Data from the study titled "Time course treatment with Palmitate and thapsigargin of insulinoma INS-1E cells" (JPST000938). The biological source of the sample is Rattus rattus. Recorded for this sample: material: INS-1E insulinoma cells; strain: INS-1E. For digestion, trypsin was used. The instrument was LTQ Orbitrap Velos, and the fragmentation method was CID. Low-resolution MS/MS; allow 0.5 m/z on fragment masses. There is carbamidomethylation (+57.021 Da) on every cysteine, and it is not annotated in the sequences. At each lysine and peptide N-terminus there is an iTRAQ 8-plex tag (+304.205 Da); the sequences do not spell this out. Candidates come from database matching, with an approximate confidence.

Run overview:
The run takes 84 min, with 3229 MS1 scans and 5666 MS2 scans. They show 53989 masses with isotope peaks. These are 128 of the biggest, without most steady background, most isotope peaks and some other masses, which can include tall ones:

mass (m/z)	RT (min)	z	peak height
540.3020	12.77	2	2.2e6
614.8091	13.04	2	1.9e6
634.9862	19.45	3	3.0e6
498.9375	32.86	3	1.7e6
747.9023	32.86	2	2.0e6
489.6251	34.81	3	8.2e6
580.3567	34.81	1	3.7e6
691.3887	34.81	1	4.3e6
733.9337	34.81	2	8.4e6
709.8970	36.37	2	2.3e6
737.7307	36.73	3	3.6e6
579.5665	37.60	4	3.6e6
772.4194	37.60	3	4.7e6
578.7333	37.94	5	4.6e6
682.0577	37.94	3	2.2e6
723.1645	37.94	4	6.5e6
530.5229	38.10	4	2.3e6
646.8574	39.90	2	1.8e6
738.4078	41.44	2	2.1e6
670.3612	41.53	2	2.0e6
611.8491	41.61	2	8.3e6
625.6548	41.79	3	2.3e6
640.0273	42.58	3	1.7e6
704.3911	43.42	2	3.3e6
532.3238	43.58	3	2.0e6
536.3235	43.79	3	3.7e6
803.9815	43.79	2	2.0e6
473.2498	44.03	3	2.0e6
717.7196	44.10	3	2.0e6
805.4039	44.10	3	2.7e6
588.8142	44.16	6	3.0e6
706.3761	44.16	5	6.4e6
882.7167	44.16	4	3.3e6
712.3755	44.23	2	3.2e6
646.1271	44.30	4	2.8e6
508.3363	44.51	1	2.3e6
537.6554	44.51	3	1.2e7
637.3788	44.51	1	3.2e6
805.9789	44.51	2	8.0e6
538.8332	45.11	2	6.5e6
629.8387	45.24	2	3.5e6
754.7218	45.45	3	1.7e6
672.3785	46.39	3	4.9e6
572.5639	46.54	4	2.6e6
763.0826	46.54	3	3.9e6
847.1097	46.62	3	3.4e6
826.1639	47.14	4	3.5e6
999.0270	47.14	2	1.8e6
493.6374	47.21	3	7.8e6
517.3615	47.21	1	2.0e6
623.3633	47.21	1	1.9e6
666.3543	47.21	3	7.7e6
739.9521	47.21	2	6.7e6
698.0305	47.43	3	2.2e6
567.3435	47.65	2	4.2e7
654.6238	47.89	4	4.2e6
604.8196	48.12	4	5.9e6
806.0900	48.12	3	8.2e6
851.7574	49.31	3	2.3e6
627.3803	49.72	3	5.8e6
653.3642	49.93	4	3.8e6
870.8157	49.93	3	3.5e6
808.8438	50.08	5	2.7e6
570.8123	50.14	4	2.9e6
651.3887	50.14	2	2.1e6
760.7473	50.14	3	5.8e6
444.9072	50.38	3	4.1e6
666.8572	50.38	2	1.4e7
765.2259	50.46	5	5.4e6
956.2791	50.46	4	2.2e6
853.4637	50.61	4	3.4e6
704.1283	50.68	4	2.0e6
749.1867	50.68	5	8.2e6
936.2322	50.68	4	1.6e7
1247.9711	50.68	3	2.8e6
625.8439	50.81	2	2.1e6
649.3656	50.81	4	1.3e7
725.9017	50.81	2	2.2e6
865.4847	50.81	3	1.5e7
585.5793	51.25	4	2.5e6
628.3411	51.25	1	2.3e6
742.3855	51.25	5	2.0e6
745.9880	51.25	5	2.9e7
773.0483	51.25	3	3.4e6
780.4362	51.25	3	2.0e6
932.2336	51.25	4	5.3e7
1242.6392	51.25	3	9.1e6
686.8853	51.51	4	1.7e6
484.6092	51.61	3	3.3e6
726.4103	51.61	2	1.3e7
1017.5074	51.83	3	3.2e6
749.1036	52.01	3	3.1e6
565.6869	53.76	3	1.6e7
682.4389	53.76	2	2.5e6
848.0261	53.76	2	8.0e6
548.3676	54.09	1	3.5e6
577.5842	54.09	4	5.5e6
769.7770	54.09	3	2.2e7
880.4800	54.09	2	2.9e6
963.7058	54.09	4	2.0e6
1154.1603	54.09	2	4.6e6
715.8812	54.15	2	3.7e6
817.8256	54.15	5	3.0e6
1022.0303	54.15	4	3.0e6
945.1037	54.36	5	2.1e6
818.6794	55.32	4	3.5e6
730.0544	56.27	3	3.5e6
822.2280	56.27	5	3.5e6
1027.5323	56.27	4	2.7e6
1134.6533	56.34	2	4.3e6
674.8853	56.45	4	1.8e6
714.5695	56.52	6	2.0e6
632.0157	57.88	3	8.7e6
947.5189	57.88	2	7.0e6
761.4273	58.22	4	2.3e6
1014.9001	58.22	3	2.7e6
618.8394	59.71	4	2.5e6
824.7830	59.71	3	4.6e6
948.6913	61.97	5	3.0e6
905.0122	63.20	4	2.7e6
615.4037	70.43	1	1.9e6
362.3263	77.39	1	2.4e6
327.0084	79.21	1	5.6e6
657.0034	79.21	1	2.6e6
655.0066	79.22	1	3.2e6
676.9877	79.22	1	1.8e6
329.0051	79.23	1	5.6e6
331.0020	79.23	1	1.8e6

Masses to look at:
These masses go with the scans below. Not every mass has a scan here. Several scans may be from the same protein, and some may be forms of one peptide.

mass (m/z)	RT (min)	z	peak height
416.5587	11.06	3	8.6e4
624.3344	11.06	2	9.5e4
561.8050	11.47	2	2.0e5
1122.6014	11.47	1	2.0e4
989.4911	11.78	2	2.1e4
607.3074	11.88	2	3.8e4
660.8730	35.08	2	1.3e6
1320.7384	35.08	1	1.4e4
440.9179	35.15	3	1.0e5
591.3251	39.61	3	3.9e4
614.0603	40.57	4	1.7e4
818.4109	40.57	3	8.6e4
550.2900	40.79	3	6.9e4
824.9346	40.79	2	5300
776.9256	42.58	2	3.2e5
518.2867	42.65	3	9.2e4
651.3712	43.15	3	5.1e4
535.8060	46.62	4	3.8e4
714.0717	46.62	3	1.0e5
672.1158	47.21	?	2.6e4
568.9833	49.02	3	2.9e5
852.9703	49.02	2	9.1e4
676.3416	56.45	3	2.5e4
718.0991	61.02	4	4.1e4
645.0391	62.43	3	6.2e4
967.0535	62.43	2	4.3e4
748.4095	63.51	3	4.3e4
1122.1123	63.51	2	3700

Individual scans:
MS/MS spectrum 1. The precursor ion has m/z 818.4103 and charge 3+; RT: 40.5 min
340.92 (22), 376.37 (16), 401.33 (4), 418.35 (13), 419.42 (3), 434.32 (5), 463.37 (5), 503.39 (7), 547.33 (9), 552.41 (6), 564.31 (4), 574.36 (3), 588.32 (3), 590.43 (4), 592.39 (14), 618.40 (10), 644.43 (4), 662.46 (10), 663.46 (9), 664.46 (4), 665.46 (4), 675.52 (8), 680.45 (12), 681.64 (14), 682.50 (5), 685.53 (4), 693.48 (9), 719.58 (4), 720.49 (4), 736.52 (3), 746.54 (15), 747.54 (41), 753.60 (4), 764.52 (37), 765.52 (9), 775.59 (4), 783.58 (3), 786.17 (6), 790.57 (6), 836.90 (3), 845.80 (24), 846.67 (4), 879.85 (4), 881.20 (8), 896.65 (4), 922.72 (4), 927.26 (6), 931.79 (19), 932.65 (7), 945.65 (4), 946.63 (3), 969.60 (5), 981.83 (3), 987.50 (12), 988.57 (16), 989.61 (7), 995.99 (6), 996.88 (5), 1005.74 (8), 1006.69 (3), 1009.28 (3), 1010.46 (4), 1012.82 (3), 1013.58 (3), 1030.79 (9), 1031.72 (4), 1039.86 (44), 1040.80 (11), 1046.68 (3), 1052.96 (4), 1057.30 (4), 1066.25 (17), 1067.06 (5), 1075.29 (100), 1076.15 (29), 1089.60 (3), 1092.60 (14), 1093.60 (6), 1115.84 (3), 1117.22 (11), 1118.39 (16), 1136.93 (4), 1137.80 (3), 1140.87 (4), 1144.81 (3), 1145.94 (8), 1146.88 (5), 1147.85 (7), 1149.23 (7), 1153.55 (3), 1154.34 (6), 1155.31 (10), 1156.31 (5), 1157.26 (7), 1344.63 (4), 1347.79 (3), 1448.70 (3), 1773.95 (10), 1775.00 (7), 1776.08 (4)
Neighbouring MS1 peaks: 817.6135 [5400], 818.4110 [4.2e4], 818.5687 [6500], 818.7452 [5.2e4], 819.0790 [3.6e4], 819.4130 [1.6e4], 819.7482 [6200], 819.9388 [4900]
Interpretation: ASETAPSGSPSATPLDFDSRR (0.99)
From: Eukaryotic translation initiation factor 4 gamma, 3 (Predicted), isoform CRA_b (Eif4g3_predicted, A6ITF6, Rattus norvegicus)
Ions assigned:
y5(2+)	340.92
b1	376.37
y3-17	401.33
y3	418.35
y3 13C	419.42
b2	463.37
b3-18	574.36
b3	592.39
y5-18	662.46
b4-18	675.52
y5	680.45
y12(2+)	681.64
b4	693.48
a5	736.52
b5-18	746.54
y14(2+)	753.60
b5	764.52
b5 13C	765.52
y16(2+)	845.80
y17(2+)	881.20
y18(2+)	931.79
y8-17	988.57
y8-17 13C	989.61
y19(2+)	995.99
y8 or b8	1005.74
y20-18(2+)	1030.79
y20(2+)	1039.86
y9-17	1089.60
b9	1092.60
b9 13C	1093.60
b12	1347.79
b16	1773.95
b16 13C	1775.00

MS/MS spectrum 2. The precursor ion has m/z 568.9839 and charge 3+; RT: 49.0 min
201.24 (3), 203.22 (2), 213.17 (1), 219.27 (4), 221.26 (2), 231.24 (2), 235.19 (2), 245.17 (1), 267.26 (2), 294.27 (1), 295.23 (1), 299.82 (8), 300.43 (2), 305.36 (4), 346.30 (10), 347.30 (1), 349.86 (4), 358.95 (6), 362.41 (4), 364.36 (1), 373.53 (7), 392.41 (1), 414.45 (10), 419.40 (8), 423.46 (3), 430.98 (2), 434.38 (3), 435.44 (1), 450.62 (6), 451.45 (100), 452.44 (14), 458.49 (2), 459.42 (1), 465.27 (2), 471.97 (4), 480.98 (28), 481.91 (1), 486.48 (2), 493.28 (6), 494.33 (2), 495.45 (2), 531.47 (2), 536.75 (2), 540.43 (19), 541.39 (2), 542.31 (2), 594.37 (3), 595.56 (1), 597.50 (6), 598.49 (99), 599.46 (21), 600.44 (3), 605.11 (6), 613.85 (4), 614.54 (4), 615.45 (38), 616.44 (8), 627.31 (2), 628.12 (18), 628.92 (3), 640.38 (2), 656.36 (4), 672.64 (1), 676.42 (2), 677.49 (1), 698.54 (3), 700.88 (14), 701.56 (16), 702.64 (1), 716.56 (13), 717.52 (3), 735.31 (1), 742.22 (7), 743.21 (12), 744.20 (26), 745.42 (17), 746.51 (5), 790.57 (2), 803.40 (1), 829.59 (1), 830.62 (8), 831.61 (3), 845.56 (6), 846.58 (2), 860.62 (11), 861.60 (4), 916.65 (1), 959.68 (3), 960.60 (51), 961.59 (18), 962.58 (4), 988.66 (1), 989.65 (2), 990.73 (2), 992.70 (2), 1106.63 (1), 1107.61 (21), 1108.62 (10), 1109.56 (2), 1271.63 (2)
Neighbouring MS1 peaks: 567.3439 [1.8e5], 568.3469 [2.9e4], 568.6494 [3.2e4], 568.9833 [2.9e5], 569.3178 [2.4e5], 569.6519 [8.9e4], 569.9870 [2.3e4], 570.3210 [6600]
Interpretation: GGPVTEDFFK (0.99)
From: Conserved oligomeric Golgi complex subunit 6 (Cog6, Q68FP9, Rattus norvegicus)
Ions assigned:
y2(2+)	299.82
b5-18(2+)	349.86
b5(2+)	358.95
b1	362.41
b6-18(2+)	414.45
b2	419.40
b6(2+)	423.46
y4(2+)	430.98
y1-17	434.38
y1	451.45
y1 13C	452.44
b7-18(2+)	471.97
b7(2+)	480.98
y5(2+)	495.45
b4-18	597.50
y2	598.49
y2 13C	599.46
b4	615.45
b4 13C	616.44
b9(2+)	628.12
b5-18	698.54
b5	716.56
b5 13C	717.52
b6	845.56
b6 13C	846.58
y4	860.62
y4 13C	861.60
b7	960.60
b7 13C	961.59
y5	989.65
b8	1107.61
b8 13C	1108.62

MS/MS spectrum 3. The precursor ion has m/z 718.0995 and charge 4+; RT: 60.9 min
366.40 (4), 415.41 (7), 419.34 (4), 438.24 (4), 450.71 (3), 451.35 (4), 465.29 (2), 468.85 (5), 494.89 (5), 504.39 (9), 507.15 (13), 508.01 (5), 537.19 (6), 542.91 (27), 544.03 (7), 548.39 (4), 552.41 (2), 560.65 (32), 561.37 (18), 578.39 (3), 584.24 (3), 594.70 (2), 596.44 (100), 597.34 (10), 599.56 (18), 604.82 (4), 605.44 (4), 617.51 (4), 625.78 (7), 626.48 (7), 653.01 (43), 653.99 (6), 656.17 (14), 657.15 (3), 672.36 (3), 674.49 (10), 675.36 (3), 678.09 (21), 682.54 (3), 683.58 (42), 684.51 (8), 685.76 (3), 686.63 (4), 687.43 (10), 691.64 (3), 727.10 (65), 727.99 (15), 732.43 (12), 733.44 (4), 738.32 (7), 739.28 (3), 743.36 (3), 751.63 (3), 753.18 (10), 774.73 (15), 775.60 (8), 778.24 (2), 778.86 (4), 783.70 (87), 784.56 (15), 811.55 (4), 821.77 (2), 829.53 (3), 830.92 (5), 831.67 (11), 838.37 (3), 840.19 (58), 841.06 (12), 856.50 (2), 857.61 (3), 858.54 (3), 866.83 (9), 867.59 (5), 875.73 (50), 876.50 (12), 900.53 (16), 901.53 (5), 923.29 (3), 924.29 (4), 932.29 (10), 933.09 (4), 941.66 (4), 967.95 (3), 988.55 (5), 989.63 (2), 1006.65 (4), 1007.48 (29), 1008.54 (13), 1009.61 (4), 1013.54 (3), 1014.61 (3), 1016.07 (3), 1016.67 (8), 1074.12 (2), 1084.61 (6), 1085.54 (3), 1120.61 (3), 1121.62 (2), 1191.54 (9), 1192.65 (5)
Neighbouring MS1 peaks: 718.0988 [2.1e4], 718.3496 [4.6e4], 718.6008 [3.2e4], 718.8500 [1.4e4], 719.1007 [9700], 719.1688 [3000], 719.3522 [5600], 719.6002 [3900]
Interpretation: NECDP(ox)ALALLSDYVLHNSNTM(ox)R (0.70)
From: 26S proteasome non-ATPase regulatory subunit 2 (Psmd2, Q4FZT9, Rattus norvegicus), if the peptide is right
Ions assigned:
b1	419.34
b6(2+)	504.39
y4	537.19
b2	548.39
y14(3+)	560.65
b8(2+)	596.44
b9(2+)	653.01
y11-18(2+)	674.49
y11(2+)	683.58
y12(2+)	727.10
y6	738.32
y6 13C	739.28
b11(2+)	753.18
y13(2+)	783.70
y14(2+)	840.19
y15(2+)	875.73
y16(2+)	932.29
y8	988.55
y8 13C	989.63
b6	1007.48
b6 13C	1008.54
b7	1120.61
b7 13C	1121.62
b8	1191.54
b8 13C	1192.65

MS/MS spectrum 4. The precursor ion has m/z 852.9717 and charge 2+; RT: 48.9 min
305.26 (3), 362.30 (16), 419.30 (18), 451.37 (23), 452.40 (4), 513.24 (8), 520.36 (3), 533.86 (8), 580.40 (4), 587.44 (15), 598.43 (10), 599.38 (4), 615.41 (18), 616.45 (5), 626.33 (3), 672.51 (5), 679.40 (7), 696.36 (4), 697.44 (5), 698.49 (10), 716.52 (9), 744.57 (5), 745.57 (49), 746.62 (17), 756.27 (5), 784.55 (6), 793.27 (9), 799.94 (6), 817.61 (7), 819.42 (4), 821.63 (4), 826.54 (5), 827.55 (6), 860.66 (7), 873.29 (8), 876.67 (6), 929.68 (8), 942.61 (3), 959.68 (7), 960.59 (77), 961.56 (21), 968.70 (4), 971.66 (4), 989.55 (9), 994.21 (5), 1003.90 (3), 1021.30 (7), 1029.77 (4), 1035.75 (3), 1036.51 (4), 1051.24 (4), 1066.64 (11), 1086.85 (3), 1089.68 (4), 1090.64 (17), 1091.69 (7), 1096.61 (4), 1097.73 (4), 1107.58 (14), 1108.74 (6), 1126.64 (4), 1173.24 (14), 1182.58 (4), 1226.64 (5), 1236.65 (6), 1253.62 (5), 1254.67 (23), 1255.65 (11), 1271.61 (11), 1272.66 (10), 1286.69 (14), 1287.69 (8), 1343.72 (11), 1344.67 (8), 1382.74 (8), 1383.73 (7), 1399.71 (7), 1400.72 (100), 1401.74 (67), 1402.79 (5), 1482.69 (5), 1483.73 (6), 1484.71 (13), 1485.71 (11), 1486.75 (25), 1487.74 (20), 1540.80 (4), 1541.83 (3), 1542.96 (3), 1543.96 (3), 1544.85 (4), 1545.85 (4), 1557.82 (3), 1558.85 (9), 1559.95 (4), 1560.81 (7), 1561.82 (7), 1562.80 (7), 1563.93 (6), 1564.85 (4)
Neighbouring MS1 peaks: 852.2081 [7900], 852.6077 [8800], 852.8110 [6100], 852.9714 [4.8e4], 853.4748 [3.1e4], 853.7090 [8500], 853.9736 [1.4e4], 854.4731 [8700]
Same neutral mass as scan 2, at another charge and at about the same time. Recurring here: that scan's b4, b5, b7, b8, y1, y2, y4 and y5.
Interpretation: GGPVTEDFFK (0.99)
From: Conserved oligomeric Golgi complex subunit 6 (Cog6, Q68FP9, Rattus norvegicus)
Ions assigned:
b1	362.30
b2	419.30
y1	451.37
y1 13C	452.40
y2-18	580.40
a4	587.44
y2	598.43
y2 13C	599.38
b4	615.41
b4 13C	616.45
b5-18	698.49
b5	716.52
y3	745.57
y3 13C	746.62
b6-18	827.55
y4	860.66
b7-18	942.61
b7	960.59
b7 13C	961.56
y5	989.55
b8-18	1089.68
y6	1090.64
y6 13C	1091.69
b8	1107.58
b8 13C	1108.74
a9	1226.64
b9-18	1236.65
b9	1254.67
b9 13C	1255.65
y8	1286.69
y8 13C	1287.69
y9	1343.72
y9 13C	1344.67

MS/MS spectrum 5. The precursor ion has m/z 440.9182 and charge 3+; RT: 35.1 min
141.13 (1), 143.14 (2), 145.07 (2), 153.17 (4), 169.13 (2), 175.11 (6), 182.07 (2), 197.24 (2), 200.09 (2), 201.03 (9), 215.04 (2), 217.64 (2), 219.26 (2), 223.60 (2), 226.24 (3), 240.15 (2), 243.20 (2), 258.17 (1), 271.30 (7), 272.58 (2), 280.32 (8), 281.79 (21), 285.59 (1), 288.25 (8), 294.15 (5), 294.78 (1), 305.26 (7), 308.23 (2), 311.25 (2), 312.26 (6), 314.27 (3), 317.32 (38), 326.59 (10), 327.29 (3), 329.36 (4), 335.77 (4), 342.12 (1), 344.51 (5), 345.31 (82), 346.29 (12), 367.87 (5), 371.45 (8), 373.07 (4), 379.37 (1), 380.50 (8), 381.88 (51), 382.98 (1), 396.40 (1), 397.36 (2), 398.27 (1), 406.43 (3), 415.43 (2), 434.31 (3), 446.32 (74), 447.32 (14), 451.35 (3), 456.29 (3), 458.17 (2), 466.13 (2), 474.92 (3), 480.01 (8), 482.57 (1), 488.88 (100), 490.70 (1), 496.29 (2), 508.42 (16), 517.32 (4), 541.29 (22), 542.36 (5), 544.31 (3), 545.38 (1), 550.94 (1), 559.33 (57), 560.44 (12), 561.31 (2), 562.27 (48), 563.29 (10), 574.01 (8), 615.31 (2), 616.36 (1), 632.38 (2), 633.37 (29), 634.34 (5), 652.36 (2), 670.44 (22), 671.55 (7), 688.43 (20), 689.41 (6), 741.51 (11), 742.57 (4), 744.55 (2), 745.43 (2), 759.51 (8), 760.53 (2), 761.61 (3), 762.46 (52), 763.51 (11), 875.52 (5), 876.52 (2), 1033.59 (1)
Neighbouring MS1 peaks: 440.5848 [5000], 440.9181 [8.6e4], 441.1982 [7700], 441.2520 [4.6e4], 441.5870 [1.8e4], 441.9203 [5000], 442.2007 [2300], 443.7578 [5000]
Interpretation: EQAELTGIR (0.99)
From: Serine/threonine-protein phosphatase PGAM5, mitochondrial (Pgam5, Q562B5, Rattus norvegicus)
Ions assigned:
y1	175.11
y4(2+)	223.60
y5(2+)	280.32
b2(2+)	281.79
y2	288.25
b3(2+)	317.32
y3-18	327.29
y3	345.31
y7-18(2+)	371.45
b4(2+)	381.88
b1	434.31
y4	446.32
y4 13C	447.32
b6-18(2+)	480.01
b6(2+)	488.88
b7-18(2+)	508.42
b7(2+)	517.32
b2-18	544.31
y5	559.33
y5 13C	560.44
b2	562.27
b2 13C	563.29
b8(2+)	574.01
b3	633.37
b3 13C	634.34
y6-18	670.44
y6-18 13C	671.55
y6	688.43
y6 13C	689.41
y7	759.51
y7 13C	760.53
b4	762.46
b4 13C	763.51
b5	875.52
b5 13C	876.52
b7	1033.59

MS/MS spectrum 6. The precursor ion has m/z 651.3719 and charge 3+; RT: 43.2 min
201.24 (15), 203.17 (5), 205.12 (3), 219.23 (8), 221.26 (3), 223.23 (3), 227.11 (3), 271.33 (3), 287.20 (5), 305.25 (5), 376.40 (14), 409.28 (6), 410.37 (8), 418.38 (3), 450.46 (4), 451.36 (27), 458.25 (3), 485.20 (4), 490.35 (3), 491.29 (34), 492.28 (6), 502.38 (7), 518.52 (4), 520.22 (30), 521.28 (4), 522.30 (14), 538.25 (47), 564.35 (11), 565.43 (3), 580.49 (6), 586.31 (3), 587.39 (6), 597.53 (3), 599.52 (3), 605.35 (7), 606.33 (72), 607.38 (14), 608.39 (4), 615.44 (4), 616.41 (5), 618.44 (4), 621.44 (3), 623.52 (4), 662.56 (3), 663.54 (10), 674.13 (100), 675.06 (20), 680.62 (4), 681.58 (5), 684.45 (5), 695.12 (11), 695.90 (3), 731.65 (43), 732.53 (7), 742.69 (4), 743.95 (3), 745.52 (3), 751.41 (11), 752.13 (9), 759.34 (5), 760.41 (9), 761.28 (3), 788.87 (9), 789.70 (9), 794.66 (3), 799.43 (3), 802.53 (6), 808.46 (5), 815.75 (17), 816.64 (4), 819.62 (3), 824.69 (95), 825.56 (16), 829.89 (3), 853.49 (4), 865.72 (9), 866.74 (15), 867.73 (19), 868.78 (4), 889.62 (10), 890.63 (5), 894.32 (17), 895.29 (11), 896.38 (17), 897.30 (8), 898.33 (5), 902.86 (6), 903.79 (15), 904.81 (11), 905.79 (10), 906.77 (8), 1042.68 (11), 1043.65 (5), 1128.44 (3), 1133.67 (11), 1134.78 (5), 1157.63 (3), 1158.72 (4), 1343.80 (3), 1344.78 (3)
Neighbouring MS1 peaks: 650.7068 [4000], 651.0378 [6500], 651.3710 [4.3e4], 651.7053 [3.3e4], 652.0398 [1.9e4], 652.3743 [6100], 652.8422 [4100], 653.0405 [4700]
Interpretation: ADDGRPFPQ(deam)VIK (0.98)
From: Fructose-bisphosphate aldolase A (Aldoa, P05065, Rattus norvegicus)
Ions assigned:
b1	376.40
y1	451.36
b2	491.29
b2 13C	492.28
y2	564.35
y2 13C	565.43
b3	606.33
b3 13C	607.38
y3	663.54
y9(2+)	674.13
b10(2+)	695.12
y10(2+)	731.65
b11(2+)	751.41
y11(2+)	788.87
y5	889.62
y5 13C	890.63
y7	1133.67
y7 13C	1134.78

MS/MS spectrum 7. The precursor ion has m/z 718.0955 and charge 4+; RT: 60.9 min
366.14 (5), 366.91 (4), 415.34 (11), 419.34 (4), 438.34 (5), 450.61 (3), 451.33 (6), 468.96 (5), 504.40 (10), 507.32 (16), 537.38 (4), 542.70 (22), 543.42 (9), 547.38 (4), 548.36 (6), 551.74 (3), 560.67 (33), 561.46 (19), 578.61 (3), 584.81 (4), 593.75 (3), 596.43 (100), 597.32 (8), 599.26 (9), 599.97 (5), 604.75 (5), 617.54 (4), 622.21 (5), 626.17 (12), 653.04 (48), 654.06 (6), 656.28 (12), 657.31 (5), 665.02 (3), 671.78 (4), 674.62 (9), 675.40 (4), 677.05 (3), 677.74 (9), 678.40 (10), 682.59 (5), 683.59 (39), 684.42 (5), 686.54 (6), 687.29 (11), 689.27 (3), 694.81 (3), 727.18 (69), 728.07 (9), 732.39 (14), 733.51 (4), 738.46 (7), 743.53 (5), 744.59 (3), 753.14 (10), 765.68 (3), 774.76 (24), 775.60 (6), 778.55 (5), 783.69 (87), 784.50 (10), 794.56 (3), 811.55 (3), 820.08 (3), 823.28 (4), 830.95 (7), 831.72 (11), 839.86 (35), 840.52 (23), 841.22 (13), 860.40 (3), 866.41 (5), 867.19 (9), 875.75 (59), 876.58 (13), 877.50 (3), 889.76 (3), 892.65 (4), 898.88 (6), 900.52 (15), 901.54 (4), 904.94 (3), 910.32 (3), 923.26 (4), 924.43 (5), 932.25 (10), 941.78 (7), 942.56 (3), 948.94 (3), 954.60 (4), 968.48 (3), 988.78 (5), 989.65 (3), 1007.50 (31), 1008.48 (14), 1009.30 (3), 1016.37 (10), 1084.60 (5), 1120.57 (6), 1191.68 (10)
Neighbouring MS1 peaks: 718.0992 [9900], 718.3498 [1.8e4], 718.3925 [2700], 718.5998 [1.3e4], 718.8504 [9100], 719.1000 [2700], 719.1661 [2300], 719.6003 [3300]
Interpretation: NECDP(ox)ALALLSDYVLHNSNTM(ox)R (0.75)
From: 26S proteasome non-ATPase regulatory subunit 2 (Psmd2, Q4FZT9, Rattus norvegicus), if the peptide is right
Ions assigned:
b1	419.34
b6(2+)	504.40
y4	537.38
b2	548.36
y14(3+) or b7(2+)	560.67
b8(2+)	596.43
b9(2+)	653.04
y11(2+)	683.59
y12(2+)	727.18
y6	738.46
b11(2+)	753.14
y13(2+)	783.69
b4	823.28
y14(2+)	839.86
y15(2+)	875.75
y16(2+)	932.25
b6	1007.50
b6 13C	1008.48
b7	1120.57
b8	1191.68

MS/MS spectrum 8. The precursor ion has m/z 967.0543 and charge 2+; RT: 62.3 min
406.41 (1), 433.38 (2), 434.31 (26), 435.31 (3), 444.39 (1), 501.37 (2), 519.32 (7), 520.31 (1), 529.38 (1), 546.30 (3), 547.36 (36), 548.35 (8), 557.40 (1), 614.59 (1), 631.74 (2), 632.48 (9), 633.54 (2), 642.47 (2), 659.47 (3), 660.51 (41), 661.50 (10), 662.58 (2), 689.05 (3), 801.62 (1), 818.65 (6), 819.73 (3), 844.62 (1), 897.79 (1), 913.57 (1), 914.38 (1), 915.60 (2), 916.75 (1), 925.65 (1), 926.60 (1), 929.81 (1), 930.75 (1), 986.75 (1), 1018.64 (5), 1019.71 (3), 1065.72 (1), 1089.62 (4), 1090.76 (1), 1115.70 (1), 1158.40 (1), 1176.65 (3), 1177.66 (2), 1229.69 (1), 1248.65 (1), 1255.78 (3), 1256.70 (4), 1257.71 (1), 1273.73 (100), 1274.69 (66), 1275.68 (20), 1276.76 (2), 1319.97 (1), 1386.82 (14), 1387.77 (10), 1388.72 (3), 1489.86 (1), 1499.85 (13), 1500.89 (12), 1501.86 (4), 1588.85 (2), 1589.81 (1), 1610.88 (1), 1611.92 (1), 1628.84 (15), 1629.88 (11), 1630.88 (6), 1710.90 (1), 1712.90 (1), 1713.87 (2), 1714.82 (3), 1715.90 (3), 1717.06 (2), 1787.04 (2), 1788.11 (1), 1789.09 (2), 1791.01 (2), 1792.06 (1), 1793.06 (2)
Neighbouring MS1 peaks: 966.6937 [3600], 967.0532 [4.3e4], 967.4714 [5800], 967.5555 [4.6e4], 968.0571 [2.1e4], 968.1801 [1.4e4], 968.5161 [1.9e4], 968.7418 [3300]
Interpretation: ELLPSAAENFLVLGR (0.99)
From: IQ calmodulin-binding motif-containing protein 1 (Iqcb1, A0A8I5ZLP5, Rattus norvegicus)
Ions assigned:
b1	434.31
b1 13C	435.31
a2	519.32
b2	547.36
b2 13C	548.35
a3	632.48
b3-18	642.47
b3	660.51
b3 13C	661.50
y7	818.65
y7 13C	819.73
b6	915.60
b6 13C	916.75
y9	1018.64
y9 13C	1019.71
y10	1089.62
y10 13C	1090.76
b8	1115.70
y11	1176.65
y11 13C	1177.66
y12-18	1255.78
y12-17	1256.70
y12-17 13C	1257.71
y12	1273.73
y12 13C	1274.69
y13	1386.82
y13 13C	1387.77
y14	1499.85
y14 13C	1500.89

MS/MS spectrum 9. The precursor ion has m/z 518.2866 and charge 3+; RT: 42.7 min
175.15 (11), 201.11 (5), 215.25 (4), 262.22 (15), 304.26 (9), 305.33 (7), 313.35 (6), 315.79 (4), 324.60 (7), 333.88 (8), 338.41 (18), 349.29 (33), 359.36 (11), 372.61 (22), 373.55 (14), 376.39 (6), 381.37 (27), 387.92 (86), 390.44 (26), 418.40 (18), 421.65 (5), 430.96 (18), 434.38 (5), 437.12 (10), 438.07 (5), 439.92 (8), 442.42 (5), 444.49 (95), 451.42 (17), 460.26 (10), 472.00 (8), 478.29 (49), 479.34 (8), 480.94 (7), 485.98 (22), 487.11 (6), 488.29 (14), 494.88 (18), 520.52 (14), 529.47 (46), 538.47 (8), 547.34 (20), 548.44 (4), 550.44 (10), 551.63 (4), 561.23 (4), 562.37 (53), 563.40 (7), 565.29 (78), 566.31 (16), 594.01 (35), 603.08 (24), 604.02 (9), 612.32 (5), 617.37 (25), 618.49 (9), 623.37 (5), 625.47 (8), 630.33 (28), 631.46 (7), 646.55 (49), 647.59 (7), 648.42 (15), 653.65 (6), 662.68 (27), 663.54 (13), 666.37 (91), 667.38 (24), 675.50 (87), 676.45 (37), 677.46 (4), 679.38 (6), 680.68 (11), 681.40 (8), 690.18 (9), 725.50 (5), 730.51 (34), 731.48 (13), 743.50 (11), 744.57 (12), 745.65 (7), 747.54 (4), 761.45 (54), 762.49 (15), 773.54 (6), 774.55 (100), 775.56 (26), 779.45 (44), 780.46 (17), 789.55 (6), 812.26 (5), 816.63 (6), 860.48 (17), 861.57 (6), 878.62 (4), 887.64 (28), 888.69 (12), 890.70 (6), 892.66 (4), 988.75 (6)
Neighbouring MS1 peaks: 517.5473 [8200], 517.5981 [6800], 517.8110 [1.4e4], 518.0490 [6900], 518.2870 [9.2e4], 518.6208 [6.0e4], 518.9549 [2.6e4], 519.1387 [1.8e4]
Interpretation: AGELVLTSESSR (0.99)
From: Large ribosomal subunit protein mL62 (Mrpl58, A0A8I6GEF9, Rattus norvegicus)
Ions assigned:
y1	175.15
y2	262.22
y6(2+)	333.88
y3	349.29
b1	376.39
y7(2+)	390.44
y8(2+)	439.92
b6(2+)	444.49
y4-18	460.26
y4	478.29
y4 13C	479.34
b7-18(2+)	485.98
b7(2+)	494.88
b8-18(2+)	529.47
b8(2+)	538.47
y5-18	547.34
y5-18 13C	548.44
b3	562.37
b3 13C	563.40
y5	565.29
y5 13C	566.31
b9-18(2+)	594.01
b9(2+)	603.08
b10(2+)	646.55
y6	666.37
y6 13C	667.38
b4	675.50
b4 13C	676.45
b11(2+)	690.18
b5	774.55
b5 13C	775.56
y7	779.45
y7 13C	780.46
y8	878.62
b6	887.64
b6 13C	888.69
b7	988.75

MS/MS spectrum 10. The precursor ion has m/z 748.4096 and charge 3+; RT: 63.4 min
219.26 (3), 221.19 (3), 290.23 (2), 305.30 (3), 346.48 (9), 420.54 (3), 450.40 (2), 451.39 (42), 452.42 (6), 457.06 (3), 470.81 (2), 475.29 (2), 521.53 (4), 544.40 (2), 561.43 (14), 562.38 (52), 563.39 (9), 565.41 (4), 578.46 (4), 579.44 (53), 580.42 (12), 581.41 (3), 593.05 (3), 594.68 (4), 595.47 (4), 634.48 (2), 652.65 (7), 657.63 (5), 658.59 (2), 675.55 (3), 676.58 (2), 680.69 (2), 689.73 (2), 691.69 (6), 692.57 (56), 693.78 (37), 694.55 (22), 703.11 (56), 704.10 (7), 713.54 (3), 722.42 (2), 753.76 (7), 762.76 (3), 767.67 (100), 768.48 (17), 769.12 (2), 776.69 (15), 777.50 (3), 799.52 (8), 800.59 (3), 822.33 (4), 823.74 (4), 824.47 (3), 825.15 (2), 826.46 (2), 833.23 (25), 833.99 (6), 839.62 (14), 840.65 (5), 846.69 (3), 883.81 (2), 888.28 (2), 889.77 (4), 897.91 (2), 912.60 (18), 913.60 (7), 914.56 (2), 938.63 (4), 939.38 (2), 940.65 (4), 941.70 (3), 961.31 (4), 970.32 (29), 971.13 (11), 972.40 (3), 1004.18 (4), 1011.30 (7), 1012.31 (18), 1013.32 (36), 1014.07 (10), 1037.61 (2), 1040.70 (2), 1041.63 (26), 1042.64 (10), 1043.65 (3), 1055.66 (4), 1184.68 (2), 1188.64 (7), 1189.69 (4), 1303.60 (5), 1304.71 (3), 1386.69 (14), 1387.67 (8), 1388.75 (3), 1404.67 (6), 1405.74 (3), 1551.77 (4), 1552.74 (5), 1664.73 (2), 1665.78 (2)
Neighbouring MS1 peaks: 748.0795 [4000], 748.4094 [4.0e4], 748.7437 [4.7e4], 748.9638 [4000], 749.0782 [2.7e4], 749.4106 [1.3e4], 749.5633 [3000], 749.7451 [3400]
Interpretation: PYSFIEFDTFIQK (0.99)
From: Vesicle-trafficking protein SEC22b (Sec22b, Q4KM74, Rattus norvegicus)
Ions assigned:
y2(2+)	290.23
y1	451.39
y1 13C	452.42
b6(2+)	521.53
y2-18	561.43
y2-17	562.38
y2-17 13C	563.39
b2	565.41
y2	579.44
y2 13C	580.42
y3-17	675.55
y3-17 13C	676.58
y3	692.57
b9(2+)	703.11
b10-18(2+)	767.67
b10(2+)	776.69
b4	799.52
b4 13C	800.59
b11(2+)	833.23
y4	839.62
y4 13C	840.65
b5	912.60
b5 13C	913.60
y5	940.65
y5 13C	941.70
b6	1041.63
b6 13C	1042.64
y6	1055.66
b7	1188.64
b7 13C	1189.69
b8	1303.60
b8 13C	1304.71
b9-18	1386.69
b9-18 13C	1387.67
b9	1404.67
b9 13C	1405.74
b10	1551.77

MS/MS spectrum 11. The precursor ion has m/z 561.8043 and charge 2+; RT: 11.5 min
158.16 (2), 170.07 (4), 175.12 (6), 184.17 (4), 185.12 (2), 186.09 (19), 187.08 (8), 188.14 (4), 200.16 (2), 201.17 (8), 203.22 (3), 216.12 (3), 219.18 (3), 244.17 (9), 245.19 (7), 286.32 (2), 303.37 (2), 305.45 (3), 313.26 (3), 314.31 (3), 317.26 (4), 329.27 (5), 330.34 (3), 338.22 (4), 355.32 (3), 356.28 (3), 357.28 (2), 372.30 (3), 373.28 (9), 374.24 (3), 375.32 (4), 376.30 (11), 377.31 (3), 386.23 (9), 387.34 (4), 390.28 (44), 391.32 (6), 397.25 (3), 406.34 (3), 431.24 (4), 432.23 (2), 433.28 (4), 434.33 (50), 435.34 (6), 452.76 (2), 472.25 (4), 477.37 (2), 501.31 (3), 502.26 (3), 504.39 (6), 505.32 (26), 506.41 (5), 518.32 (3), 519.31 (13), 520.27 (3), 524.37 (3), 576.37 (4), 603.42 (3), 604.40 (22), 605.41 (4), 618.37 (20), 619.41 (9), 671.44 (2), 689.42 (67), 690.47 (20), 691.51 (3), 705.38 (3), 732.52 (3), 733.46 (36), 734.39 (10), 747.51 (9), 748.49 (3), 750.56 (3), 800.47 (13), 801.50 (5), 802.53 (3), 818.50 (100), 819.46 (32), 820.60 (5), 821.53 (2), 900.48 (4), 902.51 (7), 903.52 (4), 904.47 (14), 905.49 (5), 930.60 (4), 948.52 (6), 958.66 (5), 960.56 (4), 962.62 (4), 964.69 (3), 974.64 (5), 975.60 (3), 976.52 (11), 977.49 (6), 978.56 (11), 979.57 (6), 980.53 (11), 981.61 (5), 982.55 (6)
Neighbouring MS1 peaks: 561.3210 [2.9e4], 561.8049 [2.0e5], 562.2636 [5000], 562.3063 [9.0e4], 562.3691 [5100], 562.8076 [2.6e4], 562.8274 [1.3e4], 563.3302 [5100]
Interpretation: EAVESQR (0.99)
From: Taxilin alpha (Txlna, B2GV14, Rattus norvegicus)
Ions assigned:
y1-17	158.16
y1	175.12
y3-18	372.30
y3-17	373.28
y3-17 13C	374.24
y3	390.28
y3 13C	391.32
a1	406.34
b1	434.33
b1 13C	435.34
a2	477.37
y4-18	501.31
b2	505.32
b2 13C	506.41
y4	519.31
y4 13C	520.27
a3	576.37
b3	604.40
b3 13C	605.41
y5	618.37
y5 13C	619.41
y6-18	671.44
y6	689.42
y6 13C	690.47
b4	733.46
b4 13C	734.39
b6-18	930.60
b6	948.52

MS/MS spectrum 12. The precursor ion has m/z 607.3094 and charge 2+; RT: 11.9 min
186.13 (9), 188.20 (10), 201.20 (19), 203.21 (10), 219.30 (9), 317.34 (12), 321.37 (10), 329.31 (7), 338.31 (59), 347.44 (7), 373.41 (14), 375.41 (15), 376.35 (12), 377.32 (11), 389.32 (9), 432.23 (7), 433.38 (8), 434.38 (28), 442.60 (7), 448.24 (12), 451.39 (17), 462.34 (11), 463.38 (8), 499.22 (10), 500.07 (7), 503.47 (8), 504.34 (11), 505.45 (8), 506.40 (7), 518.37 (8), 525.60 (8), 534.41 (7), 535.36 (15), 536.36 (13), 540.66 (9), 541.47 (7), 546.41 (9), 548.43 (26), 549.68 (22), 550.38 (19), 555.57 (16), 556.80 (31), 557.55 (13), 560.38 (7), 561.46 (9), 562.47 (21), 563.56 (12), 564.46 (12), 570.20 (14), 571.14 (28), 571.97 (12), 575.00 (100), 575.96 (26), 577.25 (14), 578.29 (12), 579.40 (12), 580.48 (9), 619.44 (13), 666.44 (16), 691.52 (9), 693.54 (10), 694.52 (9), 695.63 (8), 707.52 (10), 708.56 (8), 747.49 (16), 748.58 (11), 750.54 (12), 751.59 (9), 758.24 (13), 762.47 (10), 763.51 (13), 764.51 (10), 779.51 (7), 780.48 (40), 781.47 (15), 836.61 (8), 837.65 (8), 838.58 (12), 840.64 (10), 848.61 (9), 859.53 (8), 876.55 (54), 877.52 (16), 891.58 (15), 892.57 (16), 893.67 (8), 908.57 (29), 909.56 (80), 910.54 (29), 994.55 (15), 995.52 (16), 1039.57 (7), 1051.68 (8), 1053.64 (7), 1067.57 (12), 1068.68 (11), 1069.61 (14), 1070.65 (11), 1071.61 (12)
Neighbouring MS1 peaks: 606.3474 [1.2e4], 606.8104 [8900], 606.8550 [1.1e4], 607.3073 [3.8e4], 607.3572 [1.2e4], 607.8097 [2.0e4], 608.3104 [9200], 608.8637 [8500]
Interpretation: ENAQEYR (0.85)
From: Prolyl 3-hydroxylase 1 (P3h1, Q9R1J8, Rattus norvegicus)
Ions assigned:
y2	338.31
b1	434.38
b2	548.43
b3	619.44
y5	666.44
b4	747.49
y6-18	762.47
y6	780.48
y6 13C	781.47
b5-17	859.53
b5	876.55
b5 13C	877.52
b6	1039.57

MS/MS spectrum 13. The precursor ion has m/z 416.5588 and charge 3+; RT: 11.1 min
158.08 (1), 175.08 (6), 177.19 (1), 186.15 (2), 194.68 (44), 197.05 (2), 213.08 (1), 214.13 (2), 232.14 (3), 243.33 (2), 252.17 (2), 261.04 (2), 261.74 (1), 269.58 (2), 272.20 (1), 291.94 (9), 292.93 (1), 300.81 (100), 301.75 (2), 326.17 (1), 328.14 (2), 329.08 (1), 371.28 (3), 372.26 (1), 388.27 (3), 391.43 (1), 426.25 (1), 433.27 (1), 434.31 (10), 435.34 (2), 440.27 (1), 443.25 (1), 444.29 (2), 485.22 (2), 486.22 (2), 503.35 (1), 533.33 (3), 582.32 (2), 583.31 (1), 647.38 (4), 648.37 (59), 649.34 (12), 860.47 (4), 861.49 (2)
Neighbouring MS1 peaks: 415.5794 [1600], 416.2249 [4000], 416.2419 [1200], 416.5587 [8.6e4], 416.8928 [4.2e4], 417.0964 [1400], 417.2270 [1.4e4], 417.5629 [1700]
Interpretation: EVDPDGRR (0.99)
From: Dynamin-1-like protein (Dnm1l, O35303, Rattus norvegicus)
Ions assigned:
y1	175.08
y3(2+)	194.68
y4-18(2+)	243.33
y5-18(2+)	291.94
y5(2+)	300.81
y3-17	371.28
y3	388.27
b1	434.31
b1 13C	435.34
b2	533.33
b3	648.37
b3 13C	649.34
b5	860.47
b5 13C	861.49

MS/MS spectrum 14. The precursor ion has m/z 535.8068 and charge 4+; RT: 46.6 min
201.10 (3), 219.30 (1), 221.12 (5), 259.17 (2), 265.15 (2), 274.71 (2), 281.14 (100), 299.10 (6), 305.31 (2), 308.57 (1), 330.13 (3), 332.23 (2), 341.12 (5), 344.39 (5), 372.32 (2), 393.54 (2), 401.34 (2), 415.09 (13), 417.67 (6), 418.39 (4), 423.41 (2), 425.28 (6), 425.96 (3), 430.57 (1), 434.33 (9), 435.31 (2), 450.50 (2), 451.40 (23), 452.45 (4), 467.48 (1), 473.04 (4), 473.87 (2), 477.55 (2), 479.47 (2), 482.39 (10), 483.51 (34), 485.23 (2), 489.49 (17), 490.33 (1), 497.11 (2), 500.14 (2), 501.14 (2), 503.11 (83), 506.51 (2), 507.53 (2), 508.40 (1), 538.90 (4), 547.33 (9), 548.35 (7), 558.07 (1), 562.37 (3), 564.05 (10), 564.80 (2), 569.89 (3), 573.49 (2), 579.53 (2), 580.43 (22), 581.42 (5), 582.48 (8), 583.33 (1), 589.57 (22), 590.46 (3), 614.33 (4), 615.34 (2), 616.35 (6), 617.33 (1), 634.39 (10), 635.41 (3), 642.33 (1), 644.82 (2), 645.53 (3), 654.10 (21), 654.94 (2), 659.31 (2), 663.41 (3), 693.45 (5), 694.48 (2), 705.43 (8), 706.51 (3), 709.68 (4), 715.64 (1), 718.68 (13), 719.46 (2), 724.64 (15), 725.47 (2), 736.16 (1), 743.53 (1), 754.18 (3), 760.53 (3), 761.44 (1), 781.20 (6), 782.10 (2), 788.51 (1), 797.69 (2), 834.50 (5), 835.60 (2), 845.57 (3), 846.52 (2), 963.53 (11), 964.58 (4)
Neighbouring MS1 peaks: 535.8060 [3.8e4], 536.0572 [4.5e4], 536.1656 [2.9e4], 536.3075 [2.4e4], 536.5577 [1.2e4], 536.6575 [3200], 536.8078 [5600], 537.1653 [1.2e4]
Interpretation: ELSAEELSQRLEK (0.99)
From: Eukaryotic translation initiation factor 4 gamma, 3 (Predicted), isoform CRA_b (Eif4g3_predicted, A6ITF6, Rattus norvegicus)
Ions assigned:
b1	434.33
b1 13C	435.31
y1	451.40
y1 13C	452.45
b6(2+)	482.39
y5(2+)	489.49
y10(3+)	503.11
b7(2+)	538.90
b2	547.33
y2-18	562.37
y2	580.43
y2 13C	581.42
b8(2+)	582.48
y7(2+)	589.57
b3-18	616.35
b3-18 13C	617.33
b3	634.39
b3 13C	635.41
y8(2+)	654.10
y3	693.45
y3 13C	694.48
b4	705.43
b4 13C	706.51
y9(2+)	718.68
b10(2+)	724.64
b5	834.50
b5 13C	835.60
b6	963.53
b6 13C	964.58

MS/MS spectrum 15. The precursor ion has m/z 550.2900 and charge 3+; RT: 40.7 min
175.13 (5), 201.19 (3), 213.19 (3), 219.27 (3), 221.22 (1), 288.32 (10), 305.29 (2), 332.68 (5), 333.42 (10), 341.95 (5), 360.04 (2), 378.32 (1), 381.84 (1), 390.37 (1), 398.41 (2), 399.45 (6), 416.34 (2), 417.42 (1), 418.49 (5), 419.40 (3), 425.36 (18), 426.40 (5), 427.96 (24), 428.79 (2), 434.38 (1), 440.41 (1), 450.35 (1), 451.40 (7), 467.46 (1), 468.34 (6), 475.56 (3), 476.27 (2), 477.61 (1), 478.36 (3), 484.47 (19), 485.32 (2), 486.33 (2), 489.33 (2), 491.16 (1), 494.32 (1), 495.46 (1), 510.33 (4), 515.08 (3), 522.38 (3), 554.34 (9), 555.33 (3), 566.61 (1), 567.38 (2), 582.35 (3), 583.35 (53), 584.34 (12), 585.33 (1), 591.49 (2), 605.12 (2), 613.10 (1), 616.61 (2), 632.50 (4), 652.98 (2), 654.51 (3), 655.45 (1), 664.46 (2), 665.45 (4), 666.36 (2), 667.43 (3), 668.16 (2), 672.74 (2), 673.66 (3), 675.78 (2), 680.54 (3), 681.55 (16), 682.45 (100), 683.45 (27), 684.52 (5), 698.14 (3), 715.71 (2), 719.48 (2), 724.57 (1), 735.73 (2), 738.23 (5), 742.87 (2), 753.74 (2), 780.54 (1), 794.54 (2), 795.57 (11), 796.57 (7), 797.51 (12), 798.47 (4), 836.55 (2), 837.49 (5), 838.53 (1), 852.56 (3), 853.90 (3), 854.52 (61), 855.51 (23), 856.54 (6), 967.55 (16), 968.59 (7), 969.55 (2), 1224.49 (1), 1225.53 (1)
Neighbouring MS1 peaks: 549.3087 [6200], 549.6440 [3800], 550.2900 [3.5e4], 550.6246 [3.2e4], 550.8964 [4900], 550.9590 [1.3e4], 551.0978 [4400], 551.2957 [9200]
Interpretation: YDVIGDQEHLR (0.99)
From: Rap1 GTPase-activating protein (Rap1gap, A0A8I5ZN32, Rattus norvegicus)
Ions assigned:
y1	175.13
y3(2+)	213.19
y2	288.32
y6(2+)	399.45
y3	425.36
y3 13C	426.40
y7(2+)	427.96
b1	468.34
y8(2+) or b6(2+)	484.47
y4	554.34
b2	583.35
b2 13C	584.34
a3	654.51
b9(2+)	681.55
y5 or b3	682.45
b4	795.57
b4 13C	796.57
y6	797.51
y6 13C	798.47
y7-17	837.49
y7-17 13C	838.53
b5	852.56
y7	854.52
y7 13C	855.51
y8 or b6	967.55

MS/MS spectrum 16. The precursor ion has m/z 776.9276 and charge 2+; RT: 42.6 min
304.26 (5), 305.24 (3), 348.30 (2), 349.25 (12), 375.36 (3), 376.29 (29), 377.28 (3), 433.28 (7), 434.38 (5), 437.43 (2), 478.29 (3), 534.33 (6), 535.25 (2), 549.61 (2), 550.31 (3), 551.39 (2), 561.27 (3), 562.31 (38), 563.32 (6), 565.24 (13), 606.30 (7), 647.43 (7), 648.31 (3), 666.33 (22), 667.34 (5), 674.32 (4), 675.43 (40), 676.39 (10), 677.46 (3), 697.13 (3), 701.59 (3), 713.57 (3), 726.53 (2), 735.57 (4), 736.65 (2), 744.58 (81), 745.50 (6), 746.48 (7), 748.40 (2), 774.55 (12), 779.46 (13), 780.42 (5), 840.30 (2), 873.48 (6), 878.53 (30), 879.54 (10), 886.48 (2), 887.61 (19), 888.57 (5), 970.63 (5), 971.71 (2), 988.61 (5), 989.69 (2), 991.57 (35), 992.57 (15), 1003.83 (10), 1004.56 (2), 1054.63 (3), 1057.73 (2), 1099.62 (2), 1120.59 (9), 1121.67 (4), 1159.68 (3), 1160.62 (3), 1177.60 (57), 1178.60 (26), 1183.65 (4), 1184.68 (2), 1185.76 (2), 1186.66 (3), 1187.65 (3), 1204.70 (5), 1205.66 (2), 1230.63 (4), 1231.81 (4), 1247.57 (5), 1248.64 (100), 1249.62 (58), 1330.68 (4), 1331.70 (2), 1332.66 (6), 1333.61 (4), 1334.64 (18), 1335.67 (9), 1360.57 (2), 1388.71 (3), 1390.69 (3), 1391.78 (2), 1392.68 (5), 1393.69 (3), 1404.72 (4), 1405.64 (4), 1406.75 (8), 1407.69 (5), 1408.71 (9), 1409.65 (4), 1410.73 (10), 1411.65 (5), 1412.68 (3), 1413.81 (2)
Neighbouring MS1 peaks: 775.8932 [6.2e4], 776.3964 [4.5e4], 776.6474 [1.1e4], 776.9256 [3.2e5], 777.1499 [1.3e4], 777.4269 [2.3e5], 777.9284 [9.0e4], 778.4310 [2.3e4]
Same neutral mass as scan 9, in a different charge state and at about the same time. Recurring here: that scan's b6, b7, y3, y4, y5, y6, y7 and y8.
Interpretation: AGELVLTSESSR (0.99)
From: Large ribosomal subunit protein mL62 (Mrpl58, A0A8I6GEF9, Rattus norvegicus)
Ions assigned:
a1	348.30
y3	349.25
b1	376.29
b1 13C	377.28
b2	433.28
y4	478.29
a3	534.33
b3	562.31
b3 13C	563.32
y5	565.24
a4	647.43
y6	666.33
y6 13C	667.34
b4	675.43
b4 13C	676.39
a5	746.48
b5	774.55
y7	779.46
y7 13C	780.42
y8	878.53
y8 13C	879.54
b6	887.61
b6 13C	888.57
b7-18	970.63
b7-18 13C	971.71
b7	988.61
b7 13C	989.69
y9	991.57
y9 13C	992.57
b8-18	1057.73
y10	1120.59
y10 13C	1121.67
y11-18	1159.68
y11-17	1160.62
y11	1177.60
y11 13C	1178.60
b9-18	1186.66
b9-18 13C	1187.65
b9	1204.70
b9 13C	1205.66

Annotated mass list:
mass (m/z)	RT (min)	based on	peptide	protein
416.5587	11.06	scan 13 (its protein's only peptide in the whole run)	EVDPDGRR	Dnm1l (rests on one peptide)
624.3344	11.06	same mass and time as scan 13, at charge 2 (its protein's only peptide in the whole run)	EVDPDGRR	Dnm1l (rests on one peptide)
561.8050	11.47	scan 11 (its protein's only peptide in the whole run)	EAVESQR	Txlna (rests on one peptide)
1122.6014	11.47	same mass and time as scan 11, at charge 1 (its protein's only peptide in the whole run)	EAVESQR	Txlna (rests on one peptide)
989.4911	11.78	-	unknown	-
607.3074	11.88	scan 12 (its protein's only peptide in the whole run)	ENAQEYR	P3h1 (rests on one peptide)
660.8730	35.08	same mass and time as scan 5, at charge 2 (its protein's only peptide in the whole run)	EQAELTGIR	Pgam5 (rests on one peptide)
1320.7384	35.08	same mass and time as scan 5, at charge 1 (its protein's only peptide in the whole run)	EQAELTGIR	Pgam5 (rests on one peptide)
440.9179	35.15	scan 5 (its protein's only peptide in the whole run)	EQAELTGIR	Pgam5 (rests on one peptide)
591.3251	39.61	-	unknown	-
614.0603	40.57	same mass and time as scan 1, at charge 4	ASETAPSGSPSATPLDFDSRR	Eukaryotic translation initiation factor 4 gamma, 3 (Predicted), isoform CRA_b (A6ITF6)
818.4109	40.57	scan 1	ASETAPSGSPSATPLDFDSRR	Eukaryotic translation initiation factor 4 gamma, 3 (Predicted), isoform CRA_b (A6ITF6)
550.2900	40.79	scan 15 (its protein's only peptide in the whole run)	YDVIGDQEHLR	Rap1gap (rests on one peptide)
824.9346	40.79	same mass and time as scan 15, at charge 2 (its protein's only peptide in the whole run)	YDVIGDQEHLR	Rap1gap (rests on one peptide)
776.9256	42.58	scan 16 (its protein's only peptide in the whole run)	AGELVLTSESSR	Mrpl58 (rests on one peptide)
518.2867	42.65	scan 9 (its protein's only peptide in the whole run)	AGELVLTSESSR	Mrpl58 (rests on one peptide)
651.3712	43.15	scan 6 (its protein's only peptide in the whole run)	ADDGRPFPQ(deam)VIK	Aldoa (rests on one peptide)
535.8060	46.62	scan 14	ELSAEELSQRLEK	Eukaryotic translation initiation factor 4 gamma, 3 (Predicted), isoform CRA_b (A6ITF6)
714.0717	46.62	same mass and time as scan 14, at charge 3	ELSAEELSQRLEK	Eukaryotic translation initiation factor 4 gamma, 3 (Predicted), isoform CRA_b (A6ITF6)
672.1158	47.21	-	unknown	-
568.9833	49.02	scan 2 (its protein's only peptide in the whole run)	GGPVTEDFFK	Cog6 (rests on one peptide)
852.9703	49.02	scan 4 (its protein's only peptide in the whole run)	GGPVTEDFFK	Cog6 (rests on one peptide)
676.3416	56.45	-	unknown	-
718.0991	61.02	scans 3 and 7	NECDP(ox)ALALLSDYVLHNSNTM(ox)R (uncertain)	Psmd2, if the peptide is right
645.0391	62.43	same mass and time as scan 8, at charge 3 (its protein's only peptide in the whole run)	ELLPSAAENFLVLGR	Iqcb1 (rests on one peptide)
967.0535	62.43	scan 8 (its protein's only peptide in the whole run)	ELLPSAAENFLVLGR	Iqcb1 (rests on one peptide)
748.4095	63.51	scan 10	PYSFIEFDTFIQK	Sec22b
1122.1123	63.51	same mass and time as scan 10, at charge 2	PYSFIEFDTFIQK	Sec22b

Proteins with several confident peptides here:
- Scans 1 and 14: 2 peptides of Eukaryotic translation initiation factor 4 gamma, 3 (Predicted), isoform CRA_b (Eif4g3_predicted, A6ITF6, Rattus norvegicus). These scans cover residues 1079-1099 and 1361-1373 of its 1526 residues.